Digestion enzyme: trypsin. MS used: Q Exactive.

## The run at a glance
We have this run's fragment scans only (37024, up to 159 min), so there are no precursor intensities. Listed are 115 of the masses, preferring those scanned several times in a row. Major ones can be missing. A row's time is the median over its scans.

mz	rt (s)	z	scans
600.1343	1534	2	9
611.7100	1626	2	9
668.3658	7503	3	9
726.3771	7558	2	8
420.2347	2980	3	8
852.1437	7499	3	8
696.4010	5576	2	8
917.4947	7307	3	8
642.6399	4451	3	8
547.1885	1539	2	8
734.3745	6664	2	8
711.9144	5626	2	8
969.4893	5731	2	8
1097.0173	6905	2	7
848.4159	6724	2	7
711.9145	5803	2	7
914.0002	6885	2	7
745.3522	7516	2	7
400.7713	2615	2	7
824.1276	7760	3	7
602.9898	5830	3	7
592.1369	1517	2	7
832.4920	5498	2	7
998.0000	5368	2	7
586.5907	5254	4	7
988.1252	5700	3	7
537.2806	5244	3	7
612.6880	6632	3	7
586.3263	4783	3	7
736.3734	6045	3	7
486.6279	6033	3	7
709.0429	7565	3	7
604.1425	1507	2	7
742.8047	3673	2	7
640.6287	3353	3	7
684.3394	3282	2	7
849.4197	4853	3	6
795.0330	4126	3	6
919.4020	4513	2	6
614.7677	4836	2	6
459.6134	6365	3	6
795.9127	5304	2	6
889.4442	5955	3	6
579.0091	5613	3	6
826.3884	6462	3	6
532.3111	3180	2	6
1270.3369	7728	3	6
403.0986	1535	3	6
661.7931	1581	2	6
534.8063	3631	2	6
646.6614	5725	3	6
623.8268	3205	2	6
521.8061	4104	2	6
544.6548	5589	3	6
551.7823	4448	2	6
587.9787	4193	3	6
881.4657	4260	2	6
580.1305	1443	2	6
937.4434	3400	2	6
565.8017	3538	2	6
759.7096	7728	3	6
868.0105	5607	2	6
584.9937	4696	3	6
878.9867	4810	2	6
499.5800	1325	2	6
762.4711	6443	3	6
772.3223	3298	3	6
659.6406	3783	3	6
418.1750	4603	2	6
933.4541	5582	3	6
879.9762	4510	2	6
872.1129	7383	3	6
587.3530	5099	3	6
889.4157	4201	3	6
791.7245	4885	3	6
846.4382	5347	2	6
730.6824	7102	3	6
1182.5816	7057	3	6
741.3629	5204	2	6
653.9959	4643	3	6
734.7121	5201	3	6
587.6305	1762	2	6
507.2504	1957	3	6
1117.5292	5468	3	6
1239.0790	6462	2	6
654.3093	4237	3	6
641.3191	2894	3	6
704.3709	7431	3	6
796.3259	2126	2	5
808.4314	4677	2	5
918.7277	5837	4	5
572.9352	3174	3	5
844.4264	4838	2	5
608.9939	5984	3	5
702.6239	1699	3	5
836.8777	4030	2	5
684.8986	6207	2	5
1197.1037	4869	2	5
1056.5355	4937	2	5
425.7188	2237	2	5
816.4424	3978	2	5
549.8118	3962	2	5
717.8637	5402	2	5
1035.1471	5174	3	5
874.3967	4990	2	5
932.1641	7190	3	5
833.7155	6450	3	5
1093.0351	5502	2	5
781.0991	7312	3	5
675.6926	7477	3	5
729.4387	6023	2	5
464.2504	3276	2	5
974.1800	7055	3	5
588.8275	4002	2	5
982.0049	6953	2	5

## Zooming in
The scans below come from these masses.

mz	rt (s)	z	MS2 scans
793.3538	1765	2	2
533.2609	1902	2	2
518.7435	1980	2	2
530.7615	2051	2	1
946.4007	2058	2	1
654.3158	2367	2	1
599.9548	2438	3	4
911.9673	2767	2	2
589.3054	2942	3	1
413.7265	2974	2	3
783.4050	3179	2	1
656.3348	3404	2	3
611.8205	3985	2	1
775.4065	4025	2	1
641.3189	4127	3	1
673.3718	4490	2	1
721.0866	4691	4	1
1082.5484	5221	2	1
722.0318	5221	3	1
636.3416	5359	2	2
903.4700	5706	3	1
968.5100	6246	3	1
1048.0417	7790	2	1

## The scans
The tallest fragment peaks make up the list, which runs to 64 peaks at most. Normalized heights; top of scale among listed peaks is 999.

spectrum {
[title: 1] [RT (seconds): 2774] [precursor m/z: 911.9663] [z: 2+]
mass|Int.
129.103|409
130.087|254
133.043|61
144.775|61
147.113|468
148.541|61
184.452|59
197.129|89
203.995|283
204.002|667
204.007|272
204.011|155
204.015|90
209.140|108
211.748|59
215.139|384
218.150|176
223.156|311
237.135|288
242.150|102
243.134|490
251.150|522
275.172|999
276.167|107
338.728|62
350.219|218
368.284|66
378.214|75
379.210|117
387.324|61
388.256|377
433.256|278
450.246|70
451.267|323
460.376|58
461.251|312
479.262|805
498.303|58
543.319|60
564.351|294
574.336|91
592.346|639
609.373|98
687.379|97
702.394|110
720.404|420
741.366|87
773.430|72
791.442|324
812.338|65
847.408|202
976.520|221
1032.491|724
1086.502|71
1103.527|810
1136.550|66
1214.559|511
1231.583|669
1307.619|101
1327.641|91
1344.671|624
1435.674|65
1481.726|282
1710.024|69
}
Marked peaks: 129.10 = y1-H2O, 130.09 = y1-NH3, 133.04 = C(cam) immonium, 147.11 = y1, 209.14 = VH-CO internal, 215.14 = a2, 218.15 = y2, 223.16 = HL-CO internal, 237.14 = VH internal, 242.15 = LQ internal, 243.13 = b2, 251.15 = HL internal, 275.17 = y3, 350.22 = IVH internal, 379.21 = HLQ internal, 388.26 = y4, 450.25 = HLQA internal, 451.27 = a4, 461.25 = b4-H2O, 479.26 = b4, 564.35 = a5, 574.34 = b5-H2O, 592.35 = b5, 687.38 = y7, 702.39 = b6-H2O, 720.40 = b6, 741.37 = y14++, 773.43 = b7-H2O, 791.44 = b7, 847.41 = y8, 976.52 = b9, 1032.49 = y10, 1086.50 = y11-NH3, 1103.53 = y11, 1136.55 = b10, 1214.56 = y12-NH3, 1231.58 = y12, 1307.62 = b12, 1327.64 = y13-NH3, 1344.67 = y13, 1435.67 = b13, 1481.73 = y14
Candidate: EIVHLQAGQC(cam)GNQIGAK (99%)

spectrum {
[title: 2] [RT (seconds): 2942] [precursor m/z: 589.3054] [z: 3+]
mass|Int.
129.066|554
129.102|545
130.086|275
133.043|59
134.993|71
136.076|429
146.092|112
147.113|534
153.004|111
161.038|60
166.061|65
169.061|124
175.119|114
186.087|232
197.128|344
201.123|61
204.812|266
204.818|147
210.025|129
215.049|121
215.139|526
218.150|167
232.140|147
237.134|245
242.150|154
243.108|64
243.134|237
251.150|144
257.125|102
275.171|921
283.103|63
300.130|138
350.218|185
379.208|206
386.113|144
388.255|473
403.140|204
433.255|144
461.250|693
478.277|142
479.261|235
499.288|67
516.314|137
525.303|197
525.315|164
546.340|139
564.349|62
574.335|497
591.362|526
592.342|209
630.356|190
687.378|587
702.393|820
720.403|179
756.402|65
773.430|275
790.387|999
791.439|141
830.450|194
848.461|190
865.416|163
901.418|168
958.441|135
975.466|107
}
Compared with scan 1, this peptide measures about 57.02 Da lighter. Recurring here: that scan's b5, b6, b7, y1, y2, y3, y4 and y7. Shifted by that mass: that scan's y8 to 790.39, y10 to 975.47.
Marked peaks: 129.07 = AG internal, 129.10 = y1-H2O, 130.09 = y1-NH3, 133.04 = CG-CO internal, 147.11 = y1, 161.04 = CG internal, 186.09 = GQ internal, 201.12 = y2-NH3, 215.14 = a2, 218.15 = y2, 237.13 = VH internal, 242.15 = LQ internal, 243.11 = NQ internal, 243.13 = b2, 251.15 = HL internal, 257.13 = QAG internal, 275.17 = y3, 300.13 = GNQ internal, 350.22 = IVH internal, 379.21 = HLQ internal, 388.26 = y4, 403.14 = QCGN internal, 461.25 = b4-H2O, 478.28 = VHLQ internal, 479.26 = b4, 499.29 = y5-NH3, 516.31 = y5, 564.35 = a5, 574.34 = b5-H2O, 592.34 = b5, 630.36 = y6, 687.38 = y7, 702.39 = b6-H2O, 720.40 = b6, 773.43 = b7-H2O, 790.39 = y8, 791.44 = b7, 830.45 = b8-H2O, 848.46 = b8, 901.42 = y9-NH3, 958.44 = y10-NH3, 975.47 = y10
Candidate: EIVHLQAGQCGNQIGAK (99%)

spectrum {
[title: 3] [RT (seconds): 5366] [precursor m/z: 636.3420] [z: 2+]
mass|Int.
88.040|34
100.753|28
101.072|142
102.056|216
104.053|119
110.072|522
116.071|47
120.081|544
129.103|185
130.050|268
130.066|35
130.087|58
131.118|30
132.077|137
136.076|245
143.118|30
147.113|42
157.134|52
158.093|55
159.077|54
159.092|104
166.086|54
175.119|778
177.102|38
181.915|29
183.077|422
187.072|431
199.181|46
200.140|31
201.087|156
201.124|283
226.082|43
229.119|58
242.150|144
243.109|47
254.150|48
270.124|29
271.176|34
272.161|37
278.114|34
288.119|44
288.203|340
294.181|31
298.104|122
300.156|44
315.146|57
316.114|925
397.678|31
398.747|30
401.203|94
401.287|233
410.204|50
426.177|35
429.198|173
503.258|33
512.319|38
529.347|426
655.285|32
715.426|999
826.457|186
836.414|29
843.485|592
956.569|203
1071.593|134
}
Marked peaks: 88.04 = D immonium, 101.07 = Q immonium, 102.06 = a1, 130.05 = b1, 158.09 = y1-NH3, 159.08 = AD-CO internal, 159.09 = W immonium, 175.12 = y1, 183.08 = b2-H2O, 187.07 = AD internal, 201.09 = b2, 201.12 = DL-CO internal, 229.12 = DL internal, 242.15 = LQ internal, 271.18 = y2-NH3, 288.12 = a3, 288.20 = y2, 298.10 = b3-H2O, 300.16 = ADL internal, 315.15 = QW internal, 316.11 = b3, 401.20 = a4, 401.29 = y3, 429.20 = b4, 512.32 = y4-NH3, 529.35 = y4, 715.43 = y5, 826.46 = y6-NH3, 843.49 = y6, 956.57 = y7, 1071.59 = y8
Candidate: (ac)-SADLQWQILR (99%)

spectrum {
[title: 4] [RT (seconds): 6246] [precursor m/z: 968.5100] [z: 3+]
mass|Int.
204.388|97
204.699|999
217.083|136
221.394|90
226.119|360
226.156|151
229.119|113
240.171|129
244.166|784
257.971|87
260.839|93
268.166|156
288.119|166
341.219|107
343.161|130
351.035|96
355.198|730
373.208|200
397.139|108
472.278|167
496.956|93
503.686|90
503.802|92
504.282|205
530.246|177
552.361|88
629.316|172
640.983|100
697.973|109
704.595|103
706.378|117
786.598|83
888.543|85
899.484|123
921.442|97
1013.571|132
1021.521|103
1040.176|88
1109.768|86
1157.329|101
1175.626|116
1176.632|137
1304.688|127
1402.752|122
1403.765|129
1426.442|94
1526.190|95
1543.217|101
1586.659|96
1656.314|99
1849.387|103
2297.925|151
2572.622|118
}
Marked peaks: 217.08 = b2, 226.16 = y2-H2O, 244.17 = y2, 268.17 = PGI internal, 288.12 = b3, 341.22 = IVQ internal, 355.20 = y3-H2O, 373.21 = y3, 472.28 = y4, 504.28 = IVQY internal, 530.25 = b5, 629.32 = b6, 899.48 = y8, 1021.52 = y19-NH3++, 1175.63 = y10, 1176.63 = y10 isotope, 1402.75 = y12, 1403.77 = y12 isotope
Candidate: SEALEVLTSQSSPGIVQYLNAELVEPK selected as M+2 (85%); else another sequence or form (15%)

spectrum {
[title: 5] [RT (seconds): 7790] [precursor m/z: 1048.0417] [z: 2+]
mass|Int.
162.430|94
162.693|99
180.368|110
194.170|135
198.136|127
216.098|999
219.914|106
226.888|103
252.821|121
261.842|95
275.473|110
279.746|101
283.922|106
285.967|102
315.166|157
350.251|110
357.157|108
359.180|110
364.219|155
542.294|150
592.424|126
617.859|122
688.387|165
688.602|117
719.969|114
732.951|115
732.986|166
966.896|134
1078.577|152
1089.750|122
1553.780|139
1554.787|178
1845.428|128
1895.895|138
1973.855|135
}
Marked peaks: 216.10 = b2, 315.17 = b3, 542.29 = b5, 688.39 = y6, 1078.58 = y9, 1553.78 = y13, 1554.79 = y13 isotope
Candidate: TNVNIEQAFYNLAEDILK (90%)

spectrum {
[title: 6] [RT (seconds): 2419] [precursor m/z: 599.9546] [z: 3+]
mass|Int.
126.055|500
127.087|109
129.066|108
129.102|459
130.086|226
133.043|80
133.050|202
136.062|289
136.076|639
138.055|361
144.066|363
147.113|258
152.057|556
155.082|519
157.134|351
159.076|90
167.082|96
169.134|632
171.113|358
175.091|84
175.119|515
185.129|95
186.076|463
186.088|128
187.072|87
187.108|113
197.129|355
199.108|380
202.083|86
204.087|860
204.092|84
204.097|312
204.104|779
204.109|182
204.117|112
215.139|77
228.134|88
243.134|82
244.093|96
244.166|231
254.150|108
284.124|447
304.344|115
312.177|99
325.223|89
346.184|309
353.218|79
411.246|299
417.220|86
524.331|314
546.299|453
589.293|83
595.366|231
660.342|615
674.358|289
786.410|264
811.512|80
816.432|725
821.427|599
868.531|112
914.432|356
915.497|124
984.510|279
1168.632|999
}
Marked peaks: none made
Candidate: none found

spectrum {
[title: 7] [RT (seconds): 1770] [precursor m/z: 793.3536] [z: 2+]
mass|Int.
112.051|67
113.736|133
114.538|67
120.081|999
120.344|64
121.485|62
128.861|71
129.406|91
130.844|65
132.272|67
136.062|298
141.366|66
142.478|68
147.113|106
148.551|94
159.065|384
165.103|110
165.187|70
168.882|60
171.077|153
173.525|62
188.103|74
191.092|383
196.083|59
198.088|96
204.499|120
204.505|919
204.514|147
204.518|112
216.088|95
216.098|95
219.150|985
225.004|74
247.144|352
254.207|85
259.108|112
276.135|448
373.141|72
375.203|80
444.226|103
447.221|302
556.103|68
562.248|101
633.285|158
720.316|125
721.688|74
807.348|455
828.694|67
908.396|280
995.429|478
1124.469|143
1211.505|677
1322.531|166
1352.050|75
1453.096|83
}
Marked peaks: 120.08 = F immonium, 147.11 = y1, 188.10 = QS-CO internal, 198.09 = QS-H2O internal, 216.10 = QS internal, 219.15 = a2, 247.14 = b2, 276.14 = FQ internal, 375.20 = b3, 444.23 = b4-H2O, 447.22 = y4, 562.25 = y5, 633.29 = y6, 720.32 = y7, 807.35 = y8, 908.40 = y9, 995.43 = y10, 1124.47 = y11, 1211.51 = y12, 1322.53 = y13-NH3
Candidate: VFQSESTSSADNADK (99%)

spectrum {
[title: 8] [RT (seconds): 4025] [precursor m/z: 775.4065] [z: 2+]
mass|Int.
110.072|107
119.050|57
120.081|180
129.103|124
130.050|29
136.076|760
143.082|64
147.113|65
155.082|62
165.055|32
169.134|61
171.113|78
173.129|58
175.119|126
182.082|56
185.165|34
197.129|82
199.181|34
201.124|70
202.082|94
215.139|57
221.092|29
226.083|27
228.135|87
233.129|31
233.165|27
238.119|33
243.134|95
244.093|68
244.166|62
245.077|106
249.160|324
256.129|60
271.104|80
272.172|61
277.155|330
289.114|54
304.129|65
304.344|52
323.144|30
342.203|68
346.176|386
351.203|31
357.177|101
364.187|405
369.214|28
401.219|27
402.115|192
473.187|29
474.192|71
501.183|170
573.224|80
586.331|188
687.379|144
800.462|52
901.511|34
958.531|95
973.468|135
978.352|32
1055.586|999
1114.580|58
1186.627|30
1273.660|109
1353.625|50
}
Marked peaks: 136.08 = Y immonium, 155.08 = PG internal, 173.13 = LS-CO internal, 175.12 = y1, 197.13 = TI-H2O internal, 201.12 = LS internal, 215.14 = TI internal, 238.12 = PGT-H2O internal, 249.16 = a2, 256.13 = PGT internal, 277.16 = b2, 346.18 = b3-H2O, 364.19 = b3, 369.21 = PGTI internal, 586.33 = y5, 687.38 = y6, 800.46 = y7, 901.51 = y8, 958.53 = y9, 1055.59 = y10, 1186.63 = y11, 1273.66 = y12
Candidate: YLSMPGTITPQSVR (99%)

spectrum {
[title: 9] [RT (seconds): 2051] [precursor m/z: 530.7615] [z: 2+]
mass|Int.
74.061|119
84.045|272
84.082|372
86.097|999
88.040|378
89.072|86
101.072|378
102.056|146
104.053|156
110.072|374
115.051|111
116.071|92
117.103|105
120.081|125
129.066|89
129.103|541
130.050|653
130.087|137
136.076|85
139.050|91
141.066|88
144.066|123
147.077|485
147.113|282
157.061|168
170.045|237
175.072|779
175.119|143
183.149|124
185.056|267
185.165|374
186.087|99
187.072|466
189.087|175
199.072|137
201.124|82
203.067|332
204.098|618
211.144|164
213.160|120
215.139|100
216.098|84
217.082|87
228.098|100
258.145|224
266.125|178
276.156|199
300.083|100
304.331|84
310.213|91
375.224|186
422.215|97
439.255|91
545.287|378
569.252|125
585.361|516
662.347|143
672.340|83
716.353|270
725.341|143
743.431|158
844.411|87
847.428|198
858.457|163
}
Marked peaks: 74.06 = T immonium, 84.05 = E-H2O immonium, 84.08 = K-NH3 immonium, 86.10 = L/I immonium, 88.04 = a1, 102.06 = E immonium, 129.10 = y1-H2O, 130.09 = y1-NH3, 147.11 = y1, 175.07 = a2, 185.06 = b2-H2O, 203.07 = b2, 258.15 = y2-H2O, 276.16 = y2, 300.08 = b3-H2O, 310.21 = PLV internal, 375.22 = y3, 439.26 = PLVE internal, 585.36 = y5, 743.43 = y7, 858.46 = y8
Candidate: DSDGTPLVEK (99%)

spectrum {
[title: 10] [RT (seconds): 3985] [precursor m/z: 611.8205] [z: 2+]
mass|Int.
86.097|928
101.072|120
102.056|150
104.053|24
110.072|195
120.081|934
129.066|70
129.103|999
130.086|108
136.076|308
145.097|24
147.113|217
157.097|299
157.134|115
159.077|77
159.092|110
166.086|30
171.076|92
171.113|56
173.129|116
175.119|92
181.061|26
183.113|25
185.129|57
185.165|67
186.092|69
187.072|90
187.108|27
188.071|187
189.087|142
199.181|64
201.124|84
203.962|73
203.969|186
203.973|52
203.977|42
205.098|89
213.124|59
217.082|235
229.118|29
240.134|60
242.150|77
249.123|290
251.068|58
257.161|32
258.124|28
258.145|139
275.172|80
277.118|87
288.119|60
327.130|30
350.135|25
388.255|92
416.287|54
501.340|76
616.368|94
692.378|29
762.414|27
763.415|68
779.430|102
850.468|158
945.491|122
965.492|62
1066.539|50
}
Marked peaks: 86.10 = L/I immonium, 101.07 = Q immonium, 129.10 = a2, 130.09 = y1-NH3, 136.08 = Y immonium, 147.11 = y1, 157.10 = b2, 159.08 = DA-CO internal, 173.13 = VT-CO internal, 183.11 = VT-H2O internal, 187.07 = DA internal, 189.09 = TD-CO internal, 201.12 = VT internal, 217.08 = TD internal, 229.12 = DL internal, 240.13 = b3-H2O, 242.15 = LQ internal, 257.16 = y2-H2O, 258.15 = b3, 275.17 = y2, 288.12 = TDA internal, 350.14 = DAY internal, 388.26 = y3, 501.34 = y4, 616.37 = y5, 779.43 = y6, 850.47 = y7, 965.49 = y8, 1066.54 = y9
Candidate: GVTDAYDLLQK (99%)

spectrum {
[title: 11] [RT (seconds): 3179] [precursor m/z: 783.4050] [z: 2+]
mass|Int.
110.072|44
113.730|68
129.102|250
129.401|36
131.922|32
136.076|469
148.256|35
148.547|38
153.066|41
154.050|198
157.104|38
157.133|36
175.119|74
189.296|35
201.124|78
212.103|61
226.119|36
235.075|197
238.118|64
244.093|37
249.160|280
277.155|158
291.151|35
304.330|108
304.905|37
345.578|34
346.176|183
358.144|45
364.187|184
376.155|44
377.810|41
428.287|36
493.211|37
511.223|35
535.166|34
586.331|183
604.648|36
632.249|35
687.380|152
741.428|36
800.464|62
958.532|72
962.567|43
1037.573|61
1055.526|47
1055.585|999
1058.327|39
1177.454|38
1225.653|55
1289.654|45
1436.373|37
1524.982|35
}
Compared with scan 8, the neutral mass is about 16.00 Da heavier. Shared peaks include that scan's b2, b3, y1, y5, y6, y7, y9 and y10. Shifted by that mass: that scan's y12 to 1289.65.
Marked peaks: 136.08 = Y immonium, 175.12 = y1, 201.12 = LS internal, 226.12 = PQ internal, 235.08 = SM(ox) internal, 249.16 = a2, 277.16 = b2, 346.18 = b3-H2O, 364.19 = b3, 493.21 = b4-H2O, 511.22 = b4, 586.33 = y5, 687.38 = y6, 800.46 = y7, 958.53 = y9, 1037.57 = y10-H2O, 1055.59 = y10, 1225.65 = y12-CH4SO, 1289.65 = y12
Candidate: YLSM(ox)PGTITPQSVR (99%)

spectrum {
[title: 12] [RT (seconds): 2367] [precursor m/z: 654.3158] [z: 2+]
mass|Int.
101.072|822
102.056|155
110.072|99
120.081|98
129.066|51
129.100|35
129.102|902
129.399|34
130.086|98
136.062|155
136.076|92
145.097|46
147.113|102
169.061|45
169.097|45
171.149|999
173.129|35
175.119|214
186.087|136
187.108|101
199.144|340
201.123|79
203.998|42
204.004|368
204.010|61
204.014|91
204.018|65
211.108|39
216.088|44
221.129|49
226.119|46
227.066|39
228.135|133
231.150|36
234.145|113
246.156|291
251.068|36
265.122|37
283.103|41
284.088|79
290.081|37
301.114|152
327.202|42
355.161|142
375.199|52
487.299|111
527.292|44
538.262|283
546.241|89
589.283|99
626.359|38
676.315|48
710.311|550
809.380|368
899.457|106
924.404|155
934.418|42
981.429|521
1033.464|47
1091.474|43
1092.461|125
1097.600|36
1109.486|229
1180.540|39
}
Marked peaks: 101.07 = Q immonium, 102.06 = E immonium, 136.08 = Y immonium, 171.15 = a2, 175.12 = y1, 186.09 = QG internal, 199.14 = b2, 228.14 = VQ internal, 246.16 = y2, 301.11 = QGD internal, 327.20 = b3, 375.20 = y3, 538.26 = y4, 546.24 = y10-H2O++, 710.31 = y6, 809.38 = y7, 924.40 = y8, 981.43 = y9, 1091.47 = y10-H2O, 1092.46 = y10-NH3, 1109.49 = y10
Candidate: VVQGDVGDYEAR (99%)

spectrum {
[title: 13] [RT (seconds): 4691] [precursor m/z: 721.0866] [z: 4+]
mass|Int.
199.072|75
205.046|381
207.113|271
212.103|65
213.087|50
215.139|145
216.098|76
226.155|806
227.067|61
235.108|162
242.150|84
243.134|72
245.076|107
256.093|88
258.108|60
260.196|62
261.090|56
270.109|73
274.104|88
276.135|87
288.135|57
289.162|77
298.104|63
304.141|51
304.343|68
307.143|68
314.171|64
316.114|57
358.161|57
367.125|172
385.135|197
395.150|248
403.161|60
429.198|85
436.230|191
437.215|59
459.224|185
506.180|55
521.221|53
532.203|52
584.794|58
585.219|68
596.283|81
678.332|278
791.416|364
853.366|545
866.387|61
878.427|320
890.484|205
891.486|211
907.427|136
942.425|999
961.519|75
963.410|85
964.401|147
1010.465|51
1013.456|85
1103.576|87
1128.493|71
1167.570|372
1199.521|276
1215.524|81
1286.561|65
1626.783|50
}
Marked peaks: 307.14 = y2, 314.17 = b3, 429.20 = b4, 521.22 = y4-CH4SO, 585.22 = y4, 878.43 = y7-CH4SO, 942.43 = y7, 1010.47 = y16++, 1103.58 = y9-CH4SO, 1167.57 = y9
Candidate: ALEDASFQPC(cam)HPFVDPKPFIM(ox)MC(cam)K (50%); else ALEDASFQPC(cam)HPFVDPKPFIMM(ox)C(cam)K (40%)

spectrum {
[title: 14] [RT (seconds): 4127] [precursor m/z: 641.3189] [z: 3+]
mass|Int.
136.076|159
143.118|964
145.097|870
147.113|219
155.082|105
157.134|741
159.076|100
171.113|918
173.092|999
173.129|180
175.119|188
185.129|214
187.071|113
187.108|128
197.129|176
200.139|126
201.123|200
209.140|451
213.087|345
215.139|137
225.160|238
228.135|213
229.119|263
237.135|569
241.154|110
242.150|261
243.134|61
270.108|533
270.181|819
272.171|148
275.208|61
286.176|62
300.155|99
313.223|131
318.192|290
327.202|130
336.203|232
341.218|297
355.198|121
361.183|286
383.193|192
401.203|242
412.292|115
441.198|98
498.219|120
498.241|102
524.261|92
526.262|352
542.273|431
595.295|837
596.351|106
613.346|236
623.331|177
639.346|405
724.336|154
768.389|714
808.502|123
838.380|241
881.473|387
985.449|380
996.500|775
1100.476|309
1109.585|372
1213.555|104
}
Marked peaks: 143.12 = a2, 171.11 = b2, 228.14 = AVG internal, 270.11 = GPD internal, 270.18 = b3, 313.22 = a4, 327.20 = VAVG internal, 341.22 = b4, 361.18 = y3, 383.19 = GPDL internal, 441.20 = PDLD internal, 498.24 = y4, 595.30 = y5, 724.34 = y6, 838.38 = y7, 985.45 = y8, 1100.48 = y9, 1213.56 = y10
Candidate: GIVAVGPDLDFNEPHGRE (99%)

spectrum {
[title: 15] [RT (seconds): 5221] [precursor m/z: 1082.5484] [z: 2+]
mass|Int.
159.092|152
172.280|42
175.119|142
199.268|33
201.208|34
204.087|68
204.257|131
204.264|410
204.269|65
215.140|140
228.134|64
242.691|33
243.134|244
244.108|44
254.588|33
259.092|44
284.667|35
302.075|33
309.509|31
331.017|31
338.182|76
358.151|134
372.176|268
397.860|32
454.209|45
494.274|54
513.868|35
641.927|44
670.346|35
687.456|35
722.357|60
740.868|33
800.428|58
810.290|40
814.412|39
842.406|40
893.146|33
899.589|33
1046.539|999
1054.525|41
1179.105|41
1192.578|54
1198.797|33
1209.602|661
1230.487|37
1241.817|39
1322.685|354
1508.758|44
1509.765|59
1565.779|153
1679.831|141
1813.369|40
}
Marked peaks: 159.09 = W immonium, 175.12 = y1, 215.14 = a2, 228.13 = LN internal, 243.13 = b2, 244.11 = GW internal, 259.09 = EE internal, 338.18 = y2, 358.15 = NGW internal, 372.18 = b3, 494.27 = y4, 722.36 = y6, 814.41 = a7, 842.41 = b7, 1046.54 = y9, 1192.58 = y10-NH3, 1209.60 = y10, 1322.69 = y11, 1508.76 = y12, 1509.77 = y12 isotope, 1565.78 = y13, 1679.83 = y14
Candidate: IEELNGWIYPNINNGVYR (99%)

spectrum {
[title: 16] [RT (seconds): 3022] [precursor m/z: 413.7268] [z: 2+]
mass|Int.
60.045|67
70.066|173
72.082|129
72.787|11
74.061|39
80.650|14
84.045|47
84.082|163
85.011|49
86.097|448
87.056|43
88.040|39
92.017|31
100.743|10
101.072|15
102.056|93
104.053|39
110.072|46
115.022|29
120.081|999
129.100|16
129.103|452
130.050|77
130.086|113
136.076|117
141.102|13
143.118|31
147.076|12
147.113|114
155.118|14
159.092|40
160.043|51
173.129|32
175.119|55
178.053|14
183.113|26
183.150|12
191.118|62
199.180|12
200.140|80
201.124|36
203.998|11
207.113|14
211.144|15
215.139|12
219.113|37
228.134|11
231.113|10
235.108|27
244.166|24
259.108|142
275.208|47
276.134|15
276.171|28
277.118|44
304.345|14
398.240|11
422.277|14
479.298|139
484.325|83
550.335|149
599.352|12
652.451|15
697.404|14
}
Marked peaks: 60.05 = S immonium, 84.08 = K-NH3 immonium, 102.06 = a1, 120.08 = F immonium, 129.10 = y1-H2O, 130.05 = b1, 130.09 = y1-NH3, 147.11 = y1, 191.12 = FA-CO internal, 219.11 = FA internal, 259.11 = b2-H2O, 275.21 = y2, 276.13 = FAG internal, 276.17 = FK internal, 277.12 = b2, 422.28 = y3, 479.30 = y4, 550.34 = y5, 697.40 = y6
Candidate: (ac)-SFAGFKK (99%)

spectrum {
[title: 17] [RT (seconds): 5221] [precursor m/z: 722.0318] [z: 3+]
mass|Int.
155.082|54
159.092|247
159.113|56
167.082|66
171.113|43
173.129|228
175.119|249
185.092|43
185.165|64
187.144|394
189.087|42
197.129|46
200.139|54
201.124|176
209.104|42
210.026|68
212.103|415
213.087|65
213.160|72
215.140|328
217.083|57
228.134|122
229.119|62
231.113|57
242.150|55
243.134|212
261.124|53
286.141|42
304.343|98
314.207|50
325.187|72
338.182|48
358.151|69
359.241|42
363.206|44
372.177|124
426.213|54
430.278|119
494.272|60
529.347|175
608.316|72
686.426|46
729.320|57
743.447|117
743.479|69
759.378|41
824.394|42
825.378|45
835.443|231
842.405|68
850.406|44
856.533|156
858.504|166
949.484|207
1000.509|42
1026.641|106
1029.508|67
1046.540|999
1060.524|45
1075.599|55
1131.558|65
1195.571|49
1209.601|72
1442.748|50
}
The same neutral mass as scan 15, in a different charge state and at about the same time. Recurring here: that scan's b2, b3, b7, y1, y2, y4, y9 and y10.
Marked peaks: 159.09 = W immonium, 175.12 = y1, 200.14 = LN-CO internal, 212.10 = PN internal, 215.14 = a2, 228.13 = LN internal, 243.13 = b2, 261.12 = YP internal, 325.19 = PNI internal, 338.18 = y2, 358.15 = NGW internal, 372.18 = b3, 494.27 = y4, 608.32 = y5, 824.39 = b7-H2O, 825.38 = b7-NH3, 835.44 = y7, 842.41 = b7, 949.48 = y8, 1029.51 = y9-NH3, 1046.54 = y9, 1209.60 = y10
Candidate: IEELNGWIYPNINNGVYR (99%)

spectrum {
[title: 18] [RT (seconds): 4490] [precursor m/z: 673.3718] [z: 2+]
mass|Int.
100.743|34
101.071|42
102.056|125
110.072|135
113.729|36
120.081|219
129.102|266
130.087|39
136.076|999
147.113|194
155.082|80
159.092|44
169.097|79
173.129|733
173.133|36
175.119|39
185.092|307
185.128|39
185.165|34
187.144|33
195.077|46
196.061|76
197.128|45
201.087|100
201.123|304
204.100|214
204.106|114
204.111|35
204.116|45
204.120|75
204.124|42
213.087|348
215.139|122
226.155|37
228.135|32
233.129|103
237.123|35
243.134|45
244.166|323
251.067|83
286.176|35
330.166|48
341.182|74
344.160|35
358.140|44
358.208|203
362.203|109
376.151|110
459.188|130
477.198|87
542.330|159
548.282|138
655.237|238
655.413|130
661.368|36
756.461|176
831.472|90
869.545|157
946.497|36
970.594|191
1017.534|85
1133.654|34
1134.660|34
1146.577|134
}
Marked peaks: 129.10 = y1-H2O, 130.09 = y1-NH3, 136.08 = Y immonium, 147.11 = y1, 185.09 = a2, 185.13 = IA internal, 187.14 = TL-CO internal, 195.08 = b2-H2O, 197.13 = TL-H2O internal, 213.09 = b2, 215.14 = TL internal, 226.16 = y2-H2O, 228.14 = LN internal, 244.17 = y2, 286.18 = TIA internal, 341.18 = y3-NH3, 358.14 = b3-H2O, 358.21 = y3, 376.15 = b3, 459.19 = b4-H2O, 477.20 = b4, 542.33 = y5, 655.41 = y6, 756.46 = y7, 869.55 = y8, 970.59 = y9, 1133.65 = y10, 1134.66 = y10 isotope
Candidate: DPYTLTIALNPK (99%)
Probable second peptide in the scan: SIEADGLLWGASK [z=2] - 201.12 = b2, 330.17 = b3, 362.20 = y4, 548.28 = y5, 661.37 = y6, 831.47 = y8, 946.50 = y9, 1017.53 = y10, 1146.58 = y11

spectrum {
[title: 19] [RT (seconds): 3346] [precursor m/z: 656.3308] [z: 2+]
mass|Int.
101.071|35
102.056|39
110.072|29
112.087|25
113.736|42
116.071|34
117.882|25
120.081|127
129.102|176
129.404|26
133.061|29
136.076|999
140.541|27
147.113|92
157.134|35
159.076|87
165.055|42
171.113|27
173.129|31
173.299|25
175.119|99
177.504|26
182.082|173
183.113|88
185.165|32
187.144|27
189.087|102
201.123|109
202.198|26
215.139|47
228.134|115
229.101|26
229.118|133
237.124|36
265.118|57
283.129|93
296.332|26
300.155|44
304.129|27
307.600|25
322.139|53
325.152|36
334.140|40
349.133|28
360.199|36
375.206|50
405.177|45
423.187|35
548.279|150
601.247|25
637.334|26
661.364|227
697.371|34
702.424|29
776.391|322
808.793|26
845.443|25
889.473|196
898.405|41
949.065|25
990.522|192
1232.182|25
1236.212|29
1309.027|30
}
Marked peaks: 101.07 = Q immonium, 112.09 = R-NH3 immonium, 136.08 = Y immonium, 159.08 = b2, 175.12 = y1, 187.14 = TL-CO internal, 189.09 = TS internal, 201.12 = LD-CO internal, 215.14 = TL internal, 229.12 = LD internal, 237.12 = YT-CO internal, 265.12 = YT internal, 304.13 = b3-H2O, 322.14 = b3, 360.20 = y3, 405.18 = b4-H2O, 423.19 = b4, 548.28 = y5, 661.36 = y6, 776.39 = y7, 889.47 = y8, 990.52 = y9
Candidate: TGYTLDITSGQR (99%)

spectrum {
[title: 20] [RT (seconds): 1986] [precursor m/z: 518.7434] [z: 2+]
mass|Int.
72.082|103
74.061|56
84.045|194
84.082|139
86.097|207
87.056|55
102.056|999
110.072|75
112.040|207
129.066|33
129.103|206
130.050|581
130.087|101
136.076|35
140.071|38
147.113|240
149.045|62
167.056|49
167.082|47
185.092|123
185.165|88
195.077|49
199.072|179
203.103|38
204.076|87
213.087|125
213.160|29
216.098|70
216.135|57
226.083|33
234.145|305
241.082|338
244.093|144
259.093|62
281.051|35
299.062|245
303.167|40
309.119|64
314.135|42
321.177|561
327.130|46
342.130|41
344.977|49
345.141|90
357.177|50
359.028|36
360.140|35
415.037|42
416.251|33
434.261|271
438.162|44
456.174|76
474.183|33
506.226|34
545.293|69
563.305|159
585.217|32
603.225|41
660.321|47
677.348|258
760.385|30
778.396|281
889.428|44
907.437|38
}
Marked peaks: 74.06 = T immonium, 84.05 = E-H2O immonium, 84.08 = K-NH3 immonium, 86.10 = L/I immonium, 87.06 = N immonium, 102.06 = a1, 129.10 = y1-H2O, 130.05 = b1, 130.09 = y1-NH3, 147.11 = y1, 216.10 = TN internal, 216.14 = y2-H2O, 226.08 = NE-H2O internal, 234.15 = y2, 241.08 = b2-H2O, 244.09 = NE internal, 259.09 = b2, 303.17 = y3-H2O, 321.18 = y3, 327.13 = ETN-H2O internal, 342.13 = b3-H2O, 345.14 = ETN internal, 357.18 = NEL internal, 360.14 = b3, 416.25 = y4-H2O, 434.26 = y4, 456.17 = b4-H2O, 474.18 = b4, 545.29 = y5-H2O, 563.31 = y5, 585.22 = b5-H2O, 603.23 = b5, 660.32 = y6-NH3, 677.35 = y6, 760.39 = y7-H2O, 778.40 = y7, 889.43 = y8-H2O, 907.44 = y8
Candidate: (ac)-SETNELSSK (99%)

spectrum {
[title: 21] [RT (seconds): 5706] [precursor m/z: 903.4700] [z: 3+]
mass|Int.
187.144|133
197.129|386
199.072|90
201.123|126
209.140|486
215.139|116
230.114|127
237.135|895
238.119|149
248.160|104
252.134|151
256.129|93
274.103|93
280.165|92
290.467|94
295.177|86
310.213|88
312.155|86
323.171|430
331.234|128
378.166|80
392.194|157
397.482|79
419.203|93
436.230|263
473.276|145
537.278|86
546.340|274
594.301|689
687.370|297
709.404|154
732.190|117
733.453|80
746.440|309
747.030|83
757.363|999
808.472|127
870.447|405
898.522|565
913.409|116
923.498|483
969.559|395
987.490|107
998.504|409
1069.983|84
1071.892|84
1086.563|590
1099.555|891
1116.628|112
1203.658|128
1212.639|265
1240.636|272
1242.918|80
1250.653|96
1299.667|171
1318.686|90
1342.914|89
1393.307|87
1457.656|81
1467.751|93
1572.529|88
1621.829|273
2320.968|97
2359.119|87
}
Marked peaks: 187.14 = LT-CO internal, 197.13 = VP internal, 201.12 = SL internal, 209.14 = a2, 215.14 = LT internal, 230.11 = TQ internal, 237.14 = b2, 238.12 = PAS-H2O internal, 252.13 = PGP internal, 256.13 = PAS internal, 310.21 = PVI internal, 323.17 = PGPA internal, 378.17 = YVD internal, 419.20 = y3-NH3, 436.23 = y3, 473.28 = PVIY internal, 537.28 = y4, 546.34 = b5, 594.30 = y5, 687.37 = PVIYVD internal, 709.40 = b6, 757.36 = y6, 808.47 = b7, 870.45 = y7, 923.50 = b8, 998.50 = y8, 1086.56 = b9, 1099.56 = y9, 1212.64 = y10, 1240.64 = b11, 1299.67 = y11, 1467.75 = y13, 1621.83 = y15
Candidate: HVPVIYVDYPGPASLTQIYGTFNR selected as M+1 (99%)

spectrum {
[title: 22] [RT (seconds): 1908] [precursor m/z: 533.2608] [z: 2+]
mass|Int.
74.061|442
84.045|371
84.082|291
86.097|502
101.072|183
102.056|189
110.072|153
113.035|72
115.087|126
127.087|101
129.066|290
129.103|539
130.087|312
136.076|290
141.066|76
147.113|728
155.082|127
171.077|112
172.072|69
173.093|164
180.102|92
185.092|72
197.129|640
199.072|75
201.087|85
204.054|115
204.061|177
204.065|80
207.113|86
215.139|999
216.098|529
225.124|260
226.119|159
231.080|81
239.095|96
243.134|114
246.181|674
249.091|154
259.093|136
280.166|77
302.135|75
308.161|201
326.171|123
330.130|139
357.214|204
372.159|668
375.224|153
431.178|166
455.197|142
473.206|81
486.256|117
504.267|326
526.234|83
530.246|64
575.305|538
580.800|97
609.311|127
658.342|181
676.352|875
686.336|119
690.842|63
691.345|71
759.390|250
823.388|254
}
Marked peaks: 74.06 = T immonium, 84.05 = E-H2O immonium, 84.08 = K-NH3 immonium, 86.10 = L/I immonium, 102.06 = a1, 129.10 = y1-H2O, 130.09 = y1-NH3, 147.11 = y1, 155.08 = TA-H2O internal, 173.09 = TA internal, 201.09 = AE internal, 215.14 = a2, 225.12 = b2-H2O, 231.08 = M(ox)T-H2O internal, 243.13 = b2, 246.18 = y2, 249.09 = M(ox)T internal, 259.09 = EE internal, 302.14 = TAE internal, 326.17 = b3-CH4SO, 330.13 = AEE internal, 357.21 = y3-H2O, 372.16 = b3-H2O, 375.22 = y3, 431.18 = TAEE internal, 473.21 = b4-H2O, 486.26 = y4-H2O, 504.27 = y4, 575.31 = y5, 658.34 = y6-H2O, 676.35 = y6, 759.39 = y7-CH4SO, 823.39 = y7
Candidate: ELM(ox)TAEEVK (99%)

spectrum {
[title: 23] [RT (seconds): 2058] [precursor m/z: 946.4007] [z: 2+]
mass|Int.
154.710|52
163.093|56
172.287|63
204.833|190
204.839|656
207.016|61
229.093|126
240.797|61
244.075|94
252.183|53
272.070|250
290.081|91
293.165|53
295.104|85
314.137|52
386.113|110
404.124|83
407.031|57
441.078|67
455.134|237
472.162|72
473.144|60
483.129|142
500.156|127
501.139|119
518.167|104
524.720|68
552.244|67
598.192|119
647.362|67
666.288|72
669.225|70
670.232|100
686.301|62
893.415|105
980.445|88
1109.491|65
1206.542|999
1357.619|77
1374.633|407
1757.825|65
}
Marked peaks: 229.09 = NN internal, 272.07 = b2-H2O, 290.08 = b2, 314.14 = PES internal, 386.11 = b3-H2O, 404.12 = b3, 500.16 = b4-H2O, 501.14 = b4-NH3, 518.17 = b4, 552.24 = y5, 598.19 = b5-NH3, 666.29 = y6, 669.23 = b6-NH3, 893.42 = y9, 980.45 = y10, 1109.49 = y11, 1206.54 = y12, 1374.63 = y14
Candidate: EC(cam)NNPAPESGGLNC(cam)TGSK (99%)

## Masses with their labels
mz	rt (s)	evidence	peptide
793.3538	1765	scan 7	VFQSESTSSADNADK
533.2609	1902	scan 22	ELM(ox)TAEEVK
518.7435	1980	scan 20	(ac)-SETNELSSK
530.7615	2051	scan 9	DSDGTPLVEK
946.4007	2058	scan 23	EC(cam)NNPAPESGGLNC(cam)TGSK
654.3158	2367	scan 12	VVQGDVGDYEAR
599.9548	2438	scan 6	unknown
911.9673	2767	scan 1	EIVHLQAGQC(cam)GNQIGAK
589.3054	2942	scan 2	EIVHLQAGQCGNQIGAK
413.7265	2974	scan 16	(ac)-SFAGFKK
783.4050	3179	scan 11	YLSM(ox)PGTITPQSVR
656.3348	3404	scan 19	TGYTLDITSGQR
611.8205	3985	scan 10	GVTDAYDLLQK
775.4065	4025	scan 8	YLSMPGTITPQSVR
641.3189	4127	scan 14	GIVAVGPDLDFNEPHGRE
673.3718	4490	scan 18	DPYTLTIALNPK
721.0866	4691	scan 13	ALEDASFQPC(cam)HPFVDPKPFIM(ox)MC(cam)K (site uncertain)
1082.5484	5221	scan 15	IEELNGWIYPNINNGVYR
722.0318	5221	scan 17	IEELNGWIYPNINNGVYR
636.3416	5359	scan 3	(ac)-SADLQWQILR
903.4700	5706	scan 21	HVPVIYVDYPGPASLTQIYGTFNR selected as M+1
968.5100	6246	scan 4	SEALEVLTSQSSPGIVQYLNAELVEPK selected as M+2
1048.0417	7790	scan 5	TNVNIEQAFYNLAEDILK